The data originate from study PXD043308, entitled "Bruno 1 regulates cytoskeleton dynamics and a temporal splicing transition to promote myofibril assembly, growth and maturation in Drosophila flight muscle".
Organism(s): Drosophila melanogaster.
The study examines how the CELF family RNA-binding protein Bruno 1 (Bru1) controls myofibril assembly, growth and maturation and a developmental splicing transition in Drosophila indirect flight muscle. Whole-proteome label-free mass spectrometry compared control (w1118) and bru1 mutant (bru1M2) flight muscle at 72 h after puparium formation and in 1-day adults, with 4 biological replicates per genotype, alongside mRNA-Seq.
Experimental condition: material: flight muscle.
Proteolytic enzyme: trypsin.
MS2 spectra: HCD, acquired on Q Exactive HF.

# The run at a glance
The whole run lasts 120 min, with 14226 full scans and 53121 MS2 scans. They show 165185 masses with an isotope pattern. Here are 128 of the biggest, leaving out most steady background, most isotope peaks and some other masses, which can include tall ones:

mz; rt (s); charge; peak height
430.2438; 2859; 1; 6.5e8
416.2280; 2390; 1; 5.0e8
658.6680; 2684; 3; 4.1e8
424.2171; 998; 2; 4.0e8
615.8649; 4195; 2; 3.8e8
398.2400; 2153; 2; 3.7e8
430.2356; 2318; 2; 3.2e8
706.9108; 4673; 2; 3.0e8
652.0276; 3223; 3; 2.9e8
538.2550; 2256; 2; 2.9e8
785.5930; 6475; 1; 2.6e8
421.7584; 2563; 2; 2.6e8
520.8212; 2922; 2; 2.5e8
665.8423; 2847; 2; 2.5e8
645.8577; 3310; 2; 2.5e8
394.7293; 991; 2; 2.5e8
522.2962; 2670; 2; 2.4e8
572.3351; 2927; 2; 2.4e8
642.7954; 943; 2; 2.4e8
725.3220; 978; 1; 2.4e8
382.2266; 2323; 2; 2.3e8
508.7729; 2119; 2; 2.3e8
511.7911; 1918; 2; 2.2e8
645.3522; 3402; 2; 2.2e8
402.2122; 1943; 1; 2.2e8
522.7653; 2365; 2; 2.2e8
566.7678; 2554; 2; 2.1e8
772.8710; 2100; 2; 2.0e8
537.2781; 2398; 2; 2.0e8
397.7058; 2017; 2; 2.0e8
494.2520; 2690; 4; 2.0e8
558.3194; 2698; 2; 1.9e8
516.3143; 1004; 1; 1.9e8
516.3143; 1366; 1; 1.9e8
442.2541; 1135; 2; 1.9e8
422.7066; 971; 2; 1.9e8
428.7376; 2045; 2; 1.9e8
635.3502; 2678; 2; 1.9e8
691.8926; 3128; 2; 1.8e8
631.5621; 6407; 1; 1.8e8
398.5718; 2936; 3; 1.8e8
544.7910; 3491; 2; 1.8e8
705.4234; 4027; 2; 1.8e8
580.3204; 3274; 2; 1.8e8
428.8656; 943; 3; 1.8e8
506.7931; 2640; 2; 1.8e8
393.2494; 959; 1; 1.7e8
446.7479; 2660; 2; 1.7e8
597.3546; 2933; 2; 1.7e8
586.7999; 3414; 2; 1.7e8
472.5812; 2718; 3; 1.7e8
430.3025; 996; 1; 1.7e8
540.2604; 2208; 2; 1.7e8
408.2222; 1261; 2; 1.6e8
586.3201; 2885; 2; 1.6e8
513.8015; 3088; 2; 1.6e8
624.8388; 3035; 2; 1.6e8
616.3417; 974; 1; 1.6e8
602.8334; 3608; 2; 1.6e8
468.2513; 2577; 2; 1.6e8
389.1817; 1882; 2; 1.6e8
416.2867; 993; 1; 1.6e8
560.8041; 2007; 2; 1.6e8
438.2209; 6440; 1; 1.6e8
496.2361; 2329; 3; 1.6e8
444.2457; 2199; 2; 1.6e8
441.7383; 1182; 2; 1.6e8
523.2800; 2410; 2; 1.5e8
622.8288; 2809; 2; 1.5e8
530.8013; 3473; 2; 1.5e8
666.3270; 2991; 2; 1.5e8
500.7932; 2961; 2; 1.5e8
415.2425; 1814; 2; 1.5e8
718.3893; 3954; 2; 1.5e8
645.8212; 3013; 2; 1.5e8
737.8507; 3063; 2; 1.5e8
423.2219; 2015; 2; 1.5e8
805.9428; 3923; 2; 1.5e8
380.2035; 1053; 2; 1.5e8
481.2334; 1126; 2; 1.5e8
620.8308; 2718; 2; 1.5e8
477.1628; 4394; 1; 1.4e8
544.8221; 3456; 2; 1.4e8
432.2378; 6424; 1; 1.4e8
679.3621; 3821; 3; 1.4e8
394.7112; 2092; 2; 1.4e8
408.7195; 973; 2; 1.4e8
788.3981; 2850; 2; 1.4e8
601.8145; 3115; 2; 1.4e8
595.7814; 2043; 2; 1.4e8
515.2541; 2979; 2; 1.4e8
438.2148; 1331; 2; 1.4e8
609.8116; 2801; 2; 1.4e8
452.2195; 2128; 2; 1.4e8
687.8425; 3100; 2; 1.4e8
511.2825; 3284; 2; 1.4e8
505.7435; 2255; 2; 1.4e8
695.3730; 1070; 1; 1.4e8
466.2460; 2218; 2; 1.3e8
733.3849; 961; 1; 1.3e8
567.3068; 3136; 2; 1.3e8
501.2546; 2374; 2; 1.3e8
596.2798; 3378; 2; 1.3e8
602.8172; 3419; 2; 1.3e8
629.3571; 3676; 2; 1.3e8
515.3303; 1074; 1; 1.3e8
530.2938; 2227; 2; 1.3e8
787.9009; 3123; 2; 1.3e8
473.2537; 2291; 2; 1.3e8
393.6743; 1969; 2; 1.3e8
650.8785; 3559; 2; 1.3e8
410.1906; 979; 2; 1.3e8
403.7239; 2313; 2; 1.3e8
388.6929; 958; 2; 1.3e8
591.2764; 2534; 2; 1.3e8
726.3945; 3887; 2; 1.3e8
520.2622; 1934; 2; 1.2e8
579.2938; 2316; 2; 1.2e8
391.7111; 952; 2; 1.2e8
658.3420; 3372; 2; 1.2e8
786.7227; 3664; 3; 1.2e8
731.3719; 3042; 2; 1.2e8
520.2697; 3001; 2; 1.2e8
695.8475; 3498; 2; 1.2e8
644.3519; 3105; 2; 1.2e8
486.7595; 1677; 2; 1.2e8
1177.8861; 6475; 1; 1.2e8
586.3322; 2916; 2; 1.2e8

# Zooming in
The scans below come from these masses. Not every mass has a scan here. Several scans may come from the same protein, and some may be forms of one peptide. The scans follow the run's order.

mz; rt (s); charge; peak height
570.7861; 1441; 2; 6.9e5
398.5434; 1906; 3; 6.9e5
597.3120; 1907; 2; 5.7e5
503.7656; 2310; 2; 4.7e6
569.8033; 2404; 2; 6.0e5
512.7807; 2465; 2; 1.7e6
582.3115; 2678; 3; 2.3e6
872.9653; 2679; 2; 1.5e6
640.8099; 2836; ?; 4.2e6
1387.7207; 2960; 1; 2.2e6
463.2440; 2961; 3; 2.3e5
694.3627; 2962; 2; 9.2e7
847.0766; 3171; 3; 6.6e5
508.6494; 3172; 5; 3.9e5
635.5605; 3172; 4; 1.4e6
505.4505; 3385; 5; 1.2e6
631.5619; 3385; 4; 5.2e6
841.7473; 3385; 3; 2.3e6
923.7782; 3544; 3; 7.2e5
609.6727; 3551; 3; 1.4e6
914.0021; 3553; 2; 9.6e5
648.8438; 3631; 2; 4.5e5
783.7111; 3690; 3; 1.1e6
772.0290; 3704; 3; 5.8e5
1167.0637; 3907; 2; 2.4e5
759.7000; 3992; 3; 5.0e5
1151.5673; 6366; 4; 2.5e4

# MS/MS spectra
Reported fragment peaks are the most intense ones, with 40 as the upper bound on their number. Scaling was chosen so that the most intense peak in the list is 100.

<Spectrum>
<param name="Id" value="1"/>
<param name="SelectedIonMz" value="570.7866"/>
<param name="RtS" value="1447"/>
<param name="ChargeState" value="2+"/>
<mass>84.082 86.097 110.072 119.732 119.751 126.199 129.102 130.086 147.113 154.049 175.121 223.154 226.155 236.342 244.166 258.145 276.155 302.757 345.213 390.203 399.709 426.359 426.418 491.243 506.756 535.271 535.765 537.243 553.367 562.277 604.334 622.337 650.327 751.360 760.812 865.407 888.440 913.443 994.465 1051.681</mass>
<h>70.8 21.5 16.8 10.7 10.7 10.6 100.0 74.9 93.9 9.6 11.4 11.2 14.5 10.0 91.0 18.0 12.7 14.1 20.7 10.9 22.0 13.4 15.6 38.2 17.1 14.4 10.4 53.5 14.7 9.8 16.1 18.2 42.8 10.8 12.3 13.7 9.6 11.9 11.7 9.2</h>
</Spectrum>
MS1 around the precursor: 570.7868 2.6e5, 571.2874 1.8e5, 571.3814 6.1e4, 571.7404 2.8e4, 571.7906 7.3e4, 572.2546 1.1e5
Likeliest peptide: AGVDH[Carbamidomethyl]ITNEK
P(correct): 0.75
From: a variant or close relative of Myosin heavy chain, muscle (Mhc, P05661), if the peptide is right
Interpreted peaks: 84.082 -> imm(K-NH3), 86.097 -> imm(L/I), 110.072 -> imm(H), 129.102 -> y1-H2O, 130.086 -> y1-NH3, 147.113 -> y1, 258.145 -> y2-H2O, 276.155 -> y2, 390.203 -> y3, 399.709 -> y6++, 491.243 -> y4, 506.756 -> y8++, 535.271 -> y9++, 537.243 -> b5, 562.277 -> precursor-NH3++, 604.334 -> y5, 650.327 -> b6, 751.360 -> b7, 865.407 -> b8, 913.443 -> y7, 994.465 -> b9

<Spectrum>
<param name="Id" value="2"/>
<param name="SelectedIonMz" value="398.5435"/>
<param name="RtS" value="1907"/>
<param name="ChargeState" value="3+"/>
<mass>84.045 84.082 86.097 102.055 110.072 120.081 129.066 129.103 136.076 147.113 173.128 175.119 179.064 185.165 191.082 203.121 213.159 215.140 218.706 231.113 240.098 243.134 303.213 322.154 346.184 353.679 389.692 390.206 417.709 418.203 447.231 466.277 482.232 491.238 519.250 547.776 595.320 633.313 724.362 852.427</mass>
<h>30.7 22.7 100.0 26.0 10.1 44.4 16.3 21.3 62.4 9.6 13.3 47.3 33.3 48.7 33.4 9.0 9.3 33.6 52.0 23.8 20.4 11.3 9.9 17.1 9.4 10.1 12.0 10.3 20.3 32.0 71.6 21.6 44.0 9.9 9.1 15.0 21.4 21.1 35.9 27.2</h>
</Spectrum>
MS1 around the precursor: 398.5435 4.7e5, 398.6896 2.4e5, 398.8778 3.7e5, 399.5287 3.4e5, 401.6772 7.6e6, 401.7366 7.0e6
Likeliest peptide: VLEQEEYKR
P(correct): 0.99
From: a variant or close relative of Myosin heavy chain, muscle (Mhc, P05661)
Interpreted peaks: 84.045 -> imm(E-H2O), 84.082 -> imm(K-NH3), 86.097 -> imm(L/I), 102.055 -> imm(E), 136.076 -> imm(Y), 175.119 -> y1, 185.165 -> a2, 213.159 -> b2, 215.140 -> internal LE-CO, 243.134 -> internal LE, 303.213 -> y2, 353.679 -> y5-H2O++, 417.709 -> y6-H2O++, 418.203 -> y6-NH3++, 466.277 -> y3, 482.232 -> y7-H2O++, 491.238 -> y7++, 547.776 -> y8++, 595.320 -> y4, 724.362 -> y5, 852.427 -> y6

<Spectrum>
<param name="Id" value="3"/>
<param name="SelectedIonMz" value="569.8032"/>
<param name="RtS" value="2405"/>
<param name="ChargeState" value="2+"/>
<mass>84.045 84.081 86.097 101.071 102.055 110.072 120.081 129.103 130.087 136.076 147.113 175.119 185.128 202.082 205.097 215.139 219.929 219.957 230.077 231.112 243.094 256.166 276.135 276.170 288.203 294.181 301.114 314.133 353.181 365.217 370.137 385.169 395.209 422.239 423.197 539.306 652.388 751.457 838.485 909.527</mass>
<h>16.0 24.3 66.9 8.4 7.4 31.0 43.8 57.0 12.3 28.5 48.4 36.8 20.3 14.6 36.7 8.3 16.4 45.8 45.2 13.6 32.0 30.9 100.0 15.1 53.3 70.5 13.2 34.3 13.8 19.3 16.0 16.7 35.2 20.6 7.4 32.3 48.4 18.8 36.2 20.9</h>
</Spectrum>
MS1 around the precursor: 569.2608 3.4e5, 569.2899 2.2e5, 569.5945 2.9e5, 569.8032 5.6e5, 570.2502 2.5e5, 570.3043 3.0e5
Likeliest peptide: NDASVLHNLR
P(correct): 0.99
From: a variant or close relative of Myosin heavy chain, muscle (Mhc, P05661)
Interpreted peaks: 86.097 -> imm(L/I), 110.072 -> imm(H), 175.119 -> y1, 202.082 -> a2, 230.077 -> b2, 288.203 -> y2, 301.114 -> b3, 370.137 -> b4-H2O, 539.306 -> y4, 652.388 -> y5, 751.457 -> y6, 838.485 -> y7, 909.527 -> y8

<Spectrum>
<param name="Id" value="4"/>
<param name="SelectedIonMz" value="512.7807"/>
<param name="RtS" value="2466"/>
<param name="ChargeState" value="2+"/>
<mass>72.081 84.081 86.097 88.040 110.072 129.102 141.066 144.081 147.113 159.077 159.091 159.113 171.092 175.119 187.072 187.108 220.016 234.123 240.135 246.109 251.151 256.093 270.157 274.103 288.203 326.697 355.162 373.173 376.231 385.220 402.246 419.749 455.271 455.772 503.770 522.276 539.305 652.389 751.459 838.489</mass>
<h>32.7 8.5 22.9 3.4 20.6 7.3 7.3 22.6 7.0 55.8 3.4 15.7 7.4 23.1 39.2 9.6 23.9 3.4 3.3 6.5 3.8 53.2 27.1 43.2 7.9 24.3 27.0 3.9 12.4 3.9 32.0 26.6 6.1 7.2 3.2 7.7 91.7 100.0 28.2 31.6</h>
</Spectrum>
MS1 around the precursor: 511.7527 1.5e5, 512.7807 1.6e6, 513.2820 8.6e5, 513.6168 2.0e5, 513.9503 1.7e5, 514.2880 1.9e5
Against scan 3, this peptide measures about 114.04 Da lighter. The peaks in common include that scan's y1, y2, y4, y5, y6 and y7. Moved by the same mass: scan 3's b3 to 187.072 (b2 here).
Likeliest peptide: DASVLHNLR
P(correct): 0.99
From: a variant or close relative of Myosin heavy chain, muscle (Mhc, P05661)
Interpreted peaks: 72.081 -> imm(V), 86.097 -> imm(L/I), 88.040 -> a1, 110.072 -> imm(H), 159.077 -> a2, 159.113 -> internal SV-CO, 175.119 -> y1, 187.072 -> b2, 187.108 -> internal SV, 246.109 -> a3, 251.151 -> internal LH, 256.093 -> b3-H2O, 270.157 -> y4++, 274.103 -> b3, 288.203 -> y2, 326.697 -> y5++, 355.162 -> b4-H2O, 373.173 -> b4, 376.231 -> y6++, 385.220 -> y3-NH3, 402.246 -> y3, 419.749 -> y7++, 455.271 -> y8++, 522.276 -> y4-NH3, 539.305 -> y4, 652.389 -> y5, 751.459 -> y6, 838.489 -> y7

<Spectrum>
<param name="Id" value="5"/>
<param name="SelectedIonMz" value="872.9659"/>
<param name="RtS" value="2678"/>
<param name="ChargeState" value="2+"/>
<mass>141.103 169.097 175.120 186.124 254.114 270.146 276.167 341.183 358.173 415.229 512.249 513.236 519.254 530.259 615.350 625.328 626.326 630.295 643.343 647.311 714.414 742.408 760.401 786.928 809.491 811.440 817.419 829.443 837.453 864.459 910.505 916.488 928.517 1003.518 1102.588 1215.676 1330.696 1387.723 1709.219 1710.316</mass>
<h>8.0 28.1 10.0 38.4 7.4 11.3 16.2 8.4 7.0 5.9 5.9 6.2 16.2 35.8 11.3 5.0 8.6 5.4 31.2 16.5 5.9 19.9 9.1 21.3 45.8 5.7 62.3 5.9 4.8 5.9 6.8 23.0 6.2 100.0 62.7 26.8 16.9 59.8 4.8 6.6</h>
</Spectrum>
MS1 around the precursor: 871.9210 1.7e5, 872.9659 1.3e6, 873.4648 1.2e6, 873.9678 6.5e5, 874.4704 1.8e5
Likeliest peptide: ATK[Carbamidomethyl]GDIVSVGLQGGETR
P(correct): 0.85
From: a variant or close relative of Myosin heavy chain, muscle (Mhc, P05661)
Interpreted peaks: 175.120 -> y1, 276.167 -> y2, 341.183 -> b3-NH3, 358.173 -> internal K[Carbamidomethyl]GD, 415.229 -> b4, 512.249 -> b5-H2O, 513.236 -> b5-NH3, 519.254 -> y5, 530.259 -> b5, 615.350 -> a6, 625.328 -> b6-H2O, 643.343 -> b6, 647.311 -> y6, 714.414 -> a7, 742.408 -> b7, 760.401 -> y7, 786.928 -> y15++, 811.440 -> b8-H2O, 817.419 -> y8, 829.443 -> b8, 837.453 -> y16++, 864.459 -> precursor-NH3++, 910.505 -> b9-H2O, 916.488 -> y9, 928.517 -> b9, 1003.518 -> y10, 1102.588 -> y11, 1215.676 -> y12, 1330.696 -> y13, 1387.723 -> y14

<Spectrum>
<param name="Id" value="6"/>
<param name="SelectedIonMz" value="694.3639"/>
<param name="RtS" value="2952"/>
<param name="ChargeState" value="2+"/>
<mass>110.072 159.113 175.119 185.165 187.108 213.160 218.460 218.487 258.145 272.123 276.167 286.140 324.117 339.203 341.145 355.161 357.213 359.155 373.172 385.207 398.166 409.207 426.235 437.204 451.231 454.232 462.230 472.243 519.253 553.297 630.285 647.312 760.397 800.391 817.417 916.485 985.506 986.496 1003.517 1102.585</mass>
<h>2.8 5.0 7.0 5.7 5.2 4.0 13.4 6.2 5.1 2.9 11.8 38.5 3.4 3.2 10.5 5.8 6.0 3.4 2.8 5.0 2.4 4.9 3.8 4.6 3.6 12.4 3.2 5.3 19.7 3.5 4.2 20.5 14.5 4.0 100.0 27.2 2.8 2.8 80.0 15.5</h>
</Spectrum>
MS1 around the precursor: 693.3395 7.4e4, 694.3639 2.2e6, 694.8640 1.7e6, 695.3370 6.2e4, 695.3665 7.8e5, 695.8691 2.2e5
Against scan 5, the neutral mass is about 357.20 Da lighter. Recurring here: scan 5's y2, y5, y6, y7, y8, y9, y10 and y11. Moved by the same mass: scan 5's b6 to 286.140 (b3 here), b7 to 385.207 (b4 here), b8 to 472.243 (b5 here).
Likeliest peptide: GDIVSVGLQGGETR
P(correct): 0.99
From: a variant or close relative of Myosin heavy chain, muscle (Mhc, P05661)
Interpreted peaks: 159.113 -> internal VS-CO, 175.119 -> y1, 185.165 -> internal IV-CO, 187.108 -> internal VS, 213.160 -> internal IV, 258.145 -> a3, 276.167 -> y2, 286.140 -> b3, 357.213 -> a4, 385.207 -> b4, 409.207 -> y8++, 454.232 -> b5-H2O, 462.230 -> y4, 472.243 -> b5, 519.253 -> y5, 553.297 -> b6-H2O, 630.285 -> y6-NH3, 647.312 -> y6, 760.397 -> y7, 800.391 -> y8-NH3, 817.417 -> y8, 916.485 -> y9, 985.506 -> y10-H2O, 986.496 -> y10-NH3, 1003.517 -> y10, 1102.585 -> y11

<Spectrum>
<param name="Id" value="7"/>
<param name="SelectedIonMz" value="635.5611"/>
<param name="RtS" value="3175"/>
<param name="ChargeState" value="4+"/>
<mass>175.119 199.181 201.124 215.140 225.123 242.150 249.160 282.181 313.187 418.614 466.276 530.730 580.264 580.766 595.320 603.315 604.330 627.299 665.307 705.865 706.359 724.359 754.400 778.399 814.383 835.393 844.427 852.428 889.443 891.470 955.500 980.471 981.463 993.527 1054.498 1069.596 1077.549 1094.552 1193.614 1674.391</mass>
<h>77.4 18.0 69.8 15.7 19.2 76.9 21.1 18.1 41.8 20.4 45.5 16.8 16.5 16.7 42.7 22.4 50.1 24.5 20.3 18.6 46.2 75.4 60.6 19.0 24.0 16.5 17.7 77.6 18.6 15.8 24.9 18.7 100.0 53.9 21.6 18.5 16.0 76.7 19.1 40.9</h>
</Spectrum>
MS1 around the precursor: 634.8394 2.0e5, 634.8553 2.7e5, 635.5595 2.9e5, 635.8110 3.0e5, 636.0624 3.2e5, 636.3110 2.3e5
Compared with scan 2, this peptide measures about 1345.61 Da heavier. The peaks in common include that scan's y1, y3, y4, y5 and y6.
Likeliest peptide: LQQFFNHHM[Oxidation]FVLEQEEYKR
P(correct): 0.99
From: a variant or close relative of Myosin heavy chain, muscle (Mhc, P05661)
Interpreted peaks: 175.119 -> y1, 225.123 -> b2-NH3, 242.150 -> b2, 466.276 -> y3, 595.320 -> y4, 706.359 -> y5-H2O, 724.359 -> y5, 835.393 -> y6-NH3, 852.428 -> y6, 981.463 -> y7, 1094.552 -> y8, 1193.614 -> y9

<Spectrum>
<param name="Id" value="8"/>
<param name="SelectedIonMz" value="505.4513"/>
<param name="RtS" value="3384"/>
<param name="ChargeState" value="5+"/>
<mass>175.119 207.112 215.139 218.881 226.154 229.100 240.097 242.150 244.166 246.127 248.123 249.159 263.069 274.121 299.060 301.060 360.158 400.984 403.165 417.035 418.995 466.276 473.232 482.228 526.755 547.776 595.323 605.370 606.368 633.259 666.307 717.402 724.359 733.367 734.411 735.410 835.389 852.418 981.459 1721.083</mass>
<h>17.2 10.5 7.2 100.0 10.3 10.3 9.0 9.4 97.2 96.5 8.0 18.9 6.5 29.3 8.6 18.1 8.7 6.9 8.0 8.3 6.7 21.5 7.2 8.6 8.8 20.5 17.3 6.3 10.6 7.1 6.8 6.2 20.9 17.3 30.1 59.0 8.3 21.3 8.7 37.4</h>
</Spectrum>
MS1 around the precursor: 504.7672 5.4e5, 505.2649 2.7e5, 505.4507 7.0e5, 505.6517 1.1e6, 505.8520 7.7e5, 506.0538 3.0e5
Against scan 7, the neutral mass is about 16.00 Da lighter. Recurring here: scan 7's b2, y1, y3, y4, y5, y6 and y7.
Likeliest peptide: LQQFFNHHMFVLEQEEYKR
P(correct): 0.99
From: a variant or close relative of Myosin heavy chain, muscle (Mhc, P05661)
Interpreted peaks: 175.119 -> y1, 242.150 -> b2, 466.276 -> y3, 482.228 -> y7-H2O++, 526.755 -> b8++, 547.776 -> y8++, 595.323 -> y4, 724.359 -> y5, 835.389 -> y6-NH3, 852.418 -> y6, 981.459 -> y7

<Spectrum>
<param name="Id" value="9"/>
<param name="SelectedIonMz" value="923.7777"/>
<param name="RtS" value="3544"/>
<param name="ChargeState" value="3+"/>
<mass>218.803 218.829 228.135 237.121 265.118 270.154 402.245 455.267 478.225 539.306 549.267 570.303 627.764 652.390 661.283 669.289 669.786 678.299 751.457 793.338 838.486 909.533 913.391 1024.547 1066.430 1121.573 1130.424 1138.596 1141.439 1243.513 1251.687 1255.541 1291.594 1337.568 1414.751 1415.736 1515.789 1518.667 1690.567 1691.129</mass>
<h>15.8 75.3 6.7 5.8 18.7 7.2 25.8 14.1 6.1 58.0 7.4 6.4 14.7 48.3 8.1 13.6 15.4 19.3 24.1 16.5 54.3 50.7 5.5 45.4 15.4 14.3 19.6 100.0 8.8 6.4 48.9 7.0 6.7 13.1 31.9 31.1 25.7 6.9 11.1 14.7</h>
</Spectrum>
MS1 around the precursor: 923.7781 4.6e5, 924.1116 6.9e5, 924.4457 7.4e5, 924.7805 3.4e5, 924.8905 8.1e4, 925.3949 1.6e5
Likeliest peptide: [Carbamidomethyl]-YEKAEDM[Oxidation]SNLTYLNDASVLHNLR
P(correct): 0.40
Other contenders: YEK[Carbamidomethyl]AEDM[Oxidation]SNLTYLNDASVLHNLR 0.30
Too few site-determining ions to place the modification firmly.
From: a variant or close relative of Myosin heavy chain, muscle (Mhc, P05661), if the peptide is right
Interpreted peaks (first sequence): 228.135 -> internal NL, 237.121 -> internal TY-CO, 265.118 -> internal TY, 270.154 -> y4++, 402.245 -> y3, 455.267 -> y8++, 478.225 -> b3, 539.306 -> y4, 549.267 -> b4, 627.764 -> b10++, 652.390 -> y5, 661.283 -> b5-NH3, 669.289 -> b11-H2O++, 669.786 -> b11-NH3++, 678.299 -> b5, 751.457 -> y6, 793.338 -> b6, 838.486 -> y7, 909.533 -> y8, 1024.547 -> y9, 1121.573 -> y10-NH3, 1138.596 -> y10, 1141.439 -> b9, 1251.687 -> y11, 1337.568 -> b11-H2O, 1414.751 -> y12, 1515.789 -> y13, 1518.667 -> b12

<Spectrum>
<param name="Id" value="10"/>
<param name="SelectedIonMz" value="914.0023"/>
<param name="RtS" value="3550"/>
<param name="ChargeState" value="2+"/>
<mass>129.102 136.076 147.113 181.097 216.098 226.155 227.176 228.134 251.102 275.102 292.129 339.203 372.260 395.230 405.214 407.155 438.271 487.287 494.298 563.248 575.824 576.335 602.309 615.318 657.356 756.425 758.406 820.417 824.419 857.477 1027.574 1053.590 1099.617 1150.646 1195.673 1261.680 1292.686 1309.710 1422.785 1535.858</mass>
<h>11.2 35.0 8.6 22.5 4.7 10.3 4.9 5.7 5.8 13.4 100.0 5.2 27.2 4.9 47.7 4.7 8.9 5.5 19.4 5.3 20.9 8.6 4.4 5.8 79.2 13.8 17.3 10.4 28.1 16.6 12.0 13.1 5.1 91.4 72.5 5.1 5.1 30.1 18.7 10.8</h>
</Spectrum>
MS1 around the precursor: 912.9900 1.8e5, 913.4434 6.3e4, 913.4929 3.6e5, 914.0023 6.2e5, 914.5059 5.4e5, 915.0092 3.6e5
Likeliest peptide: YQILNPAGIVGVDDPKK
P(correct): 0.99
From: a variant or close relative of Myosin heavy chain, muscle (Mhc, P05661)
Interpreted peaks: 129.102 -> y1-H2O, 136.076 -> imm(Y), 147.113 -> y1, 226.155 -> internal PK, 227.176 -> internal IL, 228.134 -> internal LN, 275.102 -> b2-NH3, 292.129 -> b2, 339.203 -> internal PAGI, 372.260 -> y3, 405.214 -> b3, 438.271 -> internal ILNP, 487.287 -> y4, 602.309 -> y5, 615.318 -> b5-NH3, 758.406 -> y7, 857.477 -> y8, 1027.574 -> y10, 1195.673 -> y12, 1292.686 -> y13-NH3, 1309.710 -> y13, 1422.785 -> y14, 1535.858 -> y15

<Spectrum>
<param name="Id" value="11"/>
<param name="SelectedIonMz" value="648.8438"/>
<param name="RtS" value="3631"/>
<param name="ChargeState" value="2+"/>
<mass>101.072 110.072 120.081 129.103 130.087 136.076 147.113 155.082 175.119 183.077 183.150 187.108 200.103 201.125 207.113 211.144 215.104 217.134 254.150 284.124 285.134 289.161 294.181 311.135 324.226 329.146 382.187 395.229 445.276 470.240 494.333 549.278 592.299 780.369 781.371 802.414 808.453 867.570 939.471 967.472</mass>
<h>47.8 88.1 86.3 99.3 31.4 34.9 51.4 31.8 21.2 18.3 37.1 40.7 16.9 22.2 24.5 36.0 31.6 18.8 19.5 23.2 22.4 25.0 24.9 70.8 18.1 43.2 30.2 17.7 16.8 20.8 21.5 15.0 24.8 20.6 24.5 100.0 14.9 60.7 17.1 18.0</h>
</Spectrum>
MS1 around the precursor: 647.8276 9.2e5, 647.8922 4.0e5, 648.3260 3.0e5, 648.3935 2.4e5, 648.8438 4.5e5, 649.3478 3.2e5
Likeliest peptide: IPFHPYFTFK
P(correct): 0.99
From: Cytochrome b (mt:Cyt-b, P18935)
Interpreted peaks: 110.072 -> imm(H), 120.081 -> imm(F), 129.103 -> y1-H2O, 130.087 -> y1-NH3, 136.076 -> imm(Y), 147.113 -> y1, 183.150 -> a2, 211.144 -> b2, 285.134 -> internal FH, 294.181 -> y2, 382.187 -> internal PFH, 395.229 -> y3, 470.240 -> y7++, 592.299 -> y9++, 802.414 -> y6, 939.471 -> y7

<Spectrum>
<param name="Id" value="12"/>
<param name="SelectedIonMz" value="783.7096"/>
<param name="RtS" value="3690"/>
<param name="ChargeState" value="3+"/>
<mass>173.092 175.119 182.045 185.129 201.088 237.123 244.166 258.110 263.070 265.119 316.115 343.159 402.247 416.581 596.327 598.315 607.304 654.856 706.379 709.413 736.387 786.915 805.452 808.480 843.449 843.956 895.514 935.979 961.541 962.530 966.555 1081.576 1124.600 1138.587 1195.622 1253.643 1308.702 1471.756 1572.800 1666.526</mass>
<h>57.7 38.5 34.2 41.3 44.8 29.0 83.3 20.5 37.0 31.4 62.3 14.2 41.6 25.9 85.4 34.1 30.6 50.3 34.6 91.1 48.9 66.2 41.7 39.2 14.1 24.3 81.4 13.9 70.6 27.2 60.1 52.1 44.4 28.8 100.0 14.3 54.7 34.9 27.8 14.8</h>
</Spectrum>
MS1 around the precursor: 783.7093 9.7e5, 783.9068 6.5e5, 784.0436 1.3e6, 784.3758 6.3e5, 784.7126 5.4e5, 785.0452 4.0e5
Likeliest peptide: AEDM[Oxidation]SNLTYLNDASVLH[Carbamidomethyl]NLR
P(correct): 0.90
From: a variant or close relative of Myosin heavy chain, muscle (Mhc, P05661)
Interpreted peaks: 173.092 -> a2, 175.119 -> y1, 201.088 -> b2, 237.123 -> internal TY-CO, 263.070 -> internal DM[Oxidation], 265.119 -> internal TY, 316.115 -> b3, 343.159 -> internal LND, 402.247 -> y3, 596.327 -> y4, 598.315 -> y10++, 654.856 -> y11++, 709.413 -> y5, 736.387 -> y12++, 786.915 -> y13++, 808.480 -> y6, 843.449 -> y14++, 843.956 -> y14++ M+1, 895.514 -> y7, 966.555 -> y8, 1081.576 -> y9, 1195.622 -> y10, 1308.702 -> y11, 1471.756 -> y12, 1572.800 -> y13

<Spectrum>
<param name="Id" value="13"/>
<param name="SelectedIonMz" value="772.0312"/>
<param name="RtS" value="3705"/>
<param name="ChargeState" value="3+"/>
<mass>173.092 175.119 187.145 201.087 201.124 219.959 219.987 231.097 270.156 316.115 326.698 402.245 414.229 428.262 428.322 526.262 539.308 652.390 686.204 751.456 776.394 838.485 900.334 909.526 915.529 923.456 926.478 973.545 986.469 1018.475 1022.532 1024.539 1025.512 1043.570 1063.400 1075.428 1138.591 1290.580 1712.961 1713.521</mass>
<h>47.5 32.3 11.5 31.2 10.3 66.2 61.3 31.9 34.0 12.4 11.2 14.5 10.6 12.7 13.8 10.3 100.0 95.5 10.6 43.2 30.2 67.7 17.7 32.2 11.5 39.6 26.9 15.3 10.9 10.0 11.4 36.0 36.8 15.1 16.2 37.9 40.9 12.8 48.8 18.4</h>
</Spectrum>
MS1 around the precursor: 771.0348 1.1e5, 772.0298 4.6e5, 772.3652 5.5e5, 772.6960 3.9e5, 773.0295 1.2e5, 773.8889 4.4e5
Likeliest peptide: no reliable match

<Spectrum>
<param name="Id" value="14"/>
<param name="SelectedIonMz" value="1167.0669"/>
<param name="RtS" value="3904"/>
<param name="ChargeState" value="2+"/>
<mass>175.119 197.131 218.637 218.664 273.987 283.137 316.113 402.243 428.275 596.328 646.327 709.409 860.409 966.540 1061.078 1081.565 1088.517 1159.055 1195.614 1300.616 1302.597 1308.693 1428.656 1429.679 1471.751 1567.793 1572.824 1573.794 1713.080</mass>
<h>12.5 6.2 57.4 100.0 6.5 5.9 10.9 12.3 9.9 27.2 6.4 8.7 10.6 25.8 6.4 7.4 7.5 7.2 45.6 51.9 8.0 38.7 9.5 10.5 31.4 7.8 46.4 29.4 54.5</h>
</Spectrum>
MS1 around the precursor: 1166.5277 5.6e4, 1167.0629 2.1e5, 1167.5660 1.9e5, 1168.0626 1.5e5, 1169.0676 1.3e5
Against scan 12, the neutral mass is about 15.99 Da lighter. The peaks in common include that scan's y4, y5, y8, y9, y10, y11, y12 and y13.
Likeliest peptide: AEDMSNLTYLNDASVLH[Carbamidomethyl]NLR
P(correct): 0.90
From: a variant or close relative of Myosin heavy chain, muscle (Mhc, P05661)
Interpreted peaks: 175.119 -> y1, 316.113 -> b3, 402.243 -> y3, 596.328 -> y4, 709.409 -> y5, 966.540 -> y8, 1081.565 -> y9, 1195.614 -> y10, 1308.693 -> y11, 1471.751 -> y12, 1572.824 -> y13

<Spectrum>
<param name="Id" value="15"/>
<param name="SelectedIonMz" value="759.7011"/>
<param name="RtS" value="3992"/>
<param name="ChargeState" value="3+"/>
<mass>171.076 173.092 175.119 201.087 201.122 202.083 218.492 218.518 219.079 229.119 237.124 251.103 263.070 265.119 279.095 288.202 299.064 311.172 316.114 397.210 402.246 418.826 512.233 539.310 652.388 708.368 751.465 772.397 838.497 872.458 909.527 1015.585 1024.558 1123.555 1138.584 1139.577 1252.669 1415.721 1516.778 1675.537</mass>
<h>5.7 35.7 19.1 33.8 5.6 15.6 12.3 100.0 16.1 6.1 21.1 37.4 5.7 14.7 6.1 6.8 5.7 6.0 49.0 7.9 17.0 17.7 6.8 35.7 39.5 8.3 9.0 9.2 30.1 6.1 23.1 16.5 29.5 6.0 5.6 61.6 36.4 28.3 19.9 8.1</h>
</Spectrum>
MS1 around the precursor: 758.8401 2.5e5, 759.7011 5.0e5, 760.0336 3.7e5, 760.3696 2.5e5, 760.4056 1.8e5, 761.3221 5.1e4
Against scan 14, the neutral mass is about 56.04 Da lighter. Shared peaks include that scan's b3, y1 and y3. Moved by the same mass: that scan's y10 to 1139.577, y11 to 1252.669, y12 to 1415.721, y13 to 1516.778.
Likeliest peptide: AEDMSNLTYLN[Deamidated]DASVLHNLR
P(correct): 0.99
From: a variant or close relative of Myosin heavy chain, muscle (Mhc, P05661)
Interpreted peaks: 173.092 -> a2, 175.119 -> y1, 201.087 -> b2, 201.122 -> internal LN[Deamidated]-CO, 202.083 -> internal SN, 219.079 -> internal MS, 229.119 -> internal LN[Deamidated], 237.124 -> internal TY-CO, 265.119 -> internal TY, 288.202 -> y2, 316.114 -> b3, 402.246 -> y3, 539.310 -> y4, 652.388 -> y5, 708.368 -> y12++, 751.465 -> y6, 838.497 -> y7, 872.458 -> y15++, 909.527 -> y8, 1024.558 -> y9, 1139.577 -> y10, 1252.669 -> y11, 1415.721 -> y12, 1516.778 -> y13

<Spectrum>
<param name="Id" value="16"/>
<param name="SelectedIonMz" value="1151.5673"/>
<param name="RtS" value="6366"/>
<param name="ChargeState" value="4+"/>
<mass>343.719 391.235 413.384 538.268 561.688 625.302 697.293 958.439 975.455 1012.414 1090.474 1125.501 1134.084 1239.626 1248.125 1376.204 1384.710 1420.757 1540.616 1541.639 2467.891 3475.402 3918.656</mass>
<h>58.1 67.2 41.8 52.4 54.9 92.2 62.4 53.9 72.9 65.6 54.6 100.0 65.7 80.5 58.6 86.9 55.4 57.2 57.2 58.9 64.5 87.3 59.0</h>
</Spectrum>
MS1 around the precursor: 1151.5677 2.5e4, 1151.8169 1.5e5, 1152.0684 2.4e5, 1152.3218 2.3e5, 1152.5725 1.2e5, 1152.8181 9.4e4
Likeliest peptide: EGIEWTFIDFGMDLQLC[Carbamidomethyl]IDLIEKPMGILSILEEESM[Oxidation]FPK
P(correct): 0.60
From: a variant or close relative of Myosin heavy chain, muscle (Mhc, P05661), if the peptide is right
Interpreted peaks: 391.235 -> y3, 538.268 -> y4, 625.302 -> y5, 1012.414 -> y8, 1125.501 -> y9, 1541.639 -> b13

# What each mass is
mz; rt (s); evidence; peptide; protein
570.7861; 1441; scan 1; AGVDH[Carbamidomethyl]ITNEK (uncertain); a variant or close relative of Mhc, if the peptide is right
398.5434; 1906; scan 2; VLEQEEYKR; a variant or close relative of Mhc
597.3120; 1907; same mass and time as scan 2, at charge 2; VLEQEEYKR; a variant or close relative of Mhc
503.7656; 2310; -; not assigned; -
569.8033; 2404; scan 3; NDASVLHNLR; a variant or close relative of Mhc
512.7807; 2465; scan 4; DASVLHNLR; a variant or close relative of Mhc
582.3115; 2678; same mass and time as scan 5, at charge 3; ATK[Carbamidomethyl]GDIVSVGLQGGETR; a variant or close relative of Mhc
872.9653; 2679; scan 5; ATK[Carbamidomethyl]GDIVSVGLQGGETR; a variant or close relative of Mhc
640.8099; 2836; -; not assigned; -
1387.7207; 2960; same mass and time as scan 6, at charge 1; GDIVSVGLQGGETR; a variant or close relative of Mhc
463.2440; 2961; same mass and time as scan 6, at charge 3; GDIVSVGLQGGETR; a variant or close relative of Mhc
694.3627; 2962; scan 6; GDIVSVGLQGGETR; a variant or close relative of Mhc
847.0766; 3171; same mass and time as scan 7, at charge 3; LQQFFNHHM[Oxidation]FVLEQEEYKR; a variant or close relative of Mhc
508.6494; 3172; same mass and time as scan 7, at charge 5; LQQFFNHHM[Oxidation]FVLEQEEYKR; a variant or close relative of Mhc
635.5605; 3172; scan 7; LQQFFNHHM[Oxidation]FVLEQEEYKR; a variant or close relative of Mhc
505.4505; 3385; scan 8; LQQFFNHHMFVLEQEEYKR; a variant or close relative of Mhc
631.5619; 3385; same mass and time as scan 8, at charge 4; LQQFFNHHMFVLEQEEYKR; a variant or close relative of Mhc
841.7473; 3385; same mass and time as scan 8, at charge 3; LQQFFNHHMFVLEQEEYKR; a variant or close relative of Mhc
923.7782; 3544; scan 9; [Carbamidomethyl]-YEKAEDM[Oxidation]SNLTYLNDASVLHNLR (only a guess); a variant or close relative of Mhc, if the peptide is right
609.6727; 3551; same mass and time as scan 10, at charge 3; YQILNPAGIVGVDDPKK; a variant or close relative of Mhc
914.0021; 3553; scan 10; YQILNPAGIVGVDDPKK; a variant or close relative of Mhc
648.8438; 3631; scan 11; IPFHPYFTFK; mt:Cyt-b
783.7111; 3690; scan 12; AEDM[Oxidation]SNLTYLNDASVLH[Carbamidomethyl]NLR; a variant or close relative of Mhc
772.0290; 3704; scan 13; not assigned; -
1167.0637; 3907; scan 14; AEDMSNLTYLNDASVLH[Carbamidomethyl]NLR; a variant or close relative of Mhc
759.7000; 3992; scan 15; AEDMSNLTYLN[Deamidated]DASVLHNLR; a variant or close relative of Mhc
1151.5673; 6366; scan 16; EGIEWTFIDFGMDLQLC[Carbamidomethyl]IDLIEKPMGILSILEEESM[Oxidation]FPK (uncertain); a variant or close relative of Mhc, if the peptide is right

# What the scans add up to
- Scans 2, 3, 4, 5, 6, 7, 8, 10, 12, 14 and 15: 8 peptides of Myosin heavy chain, muscle (Mhc, P05661) or of its close relatives. Scans 1, 9 and 16 may belong here too.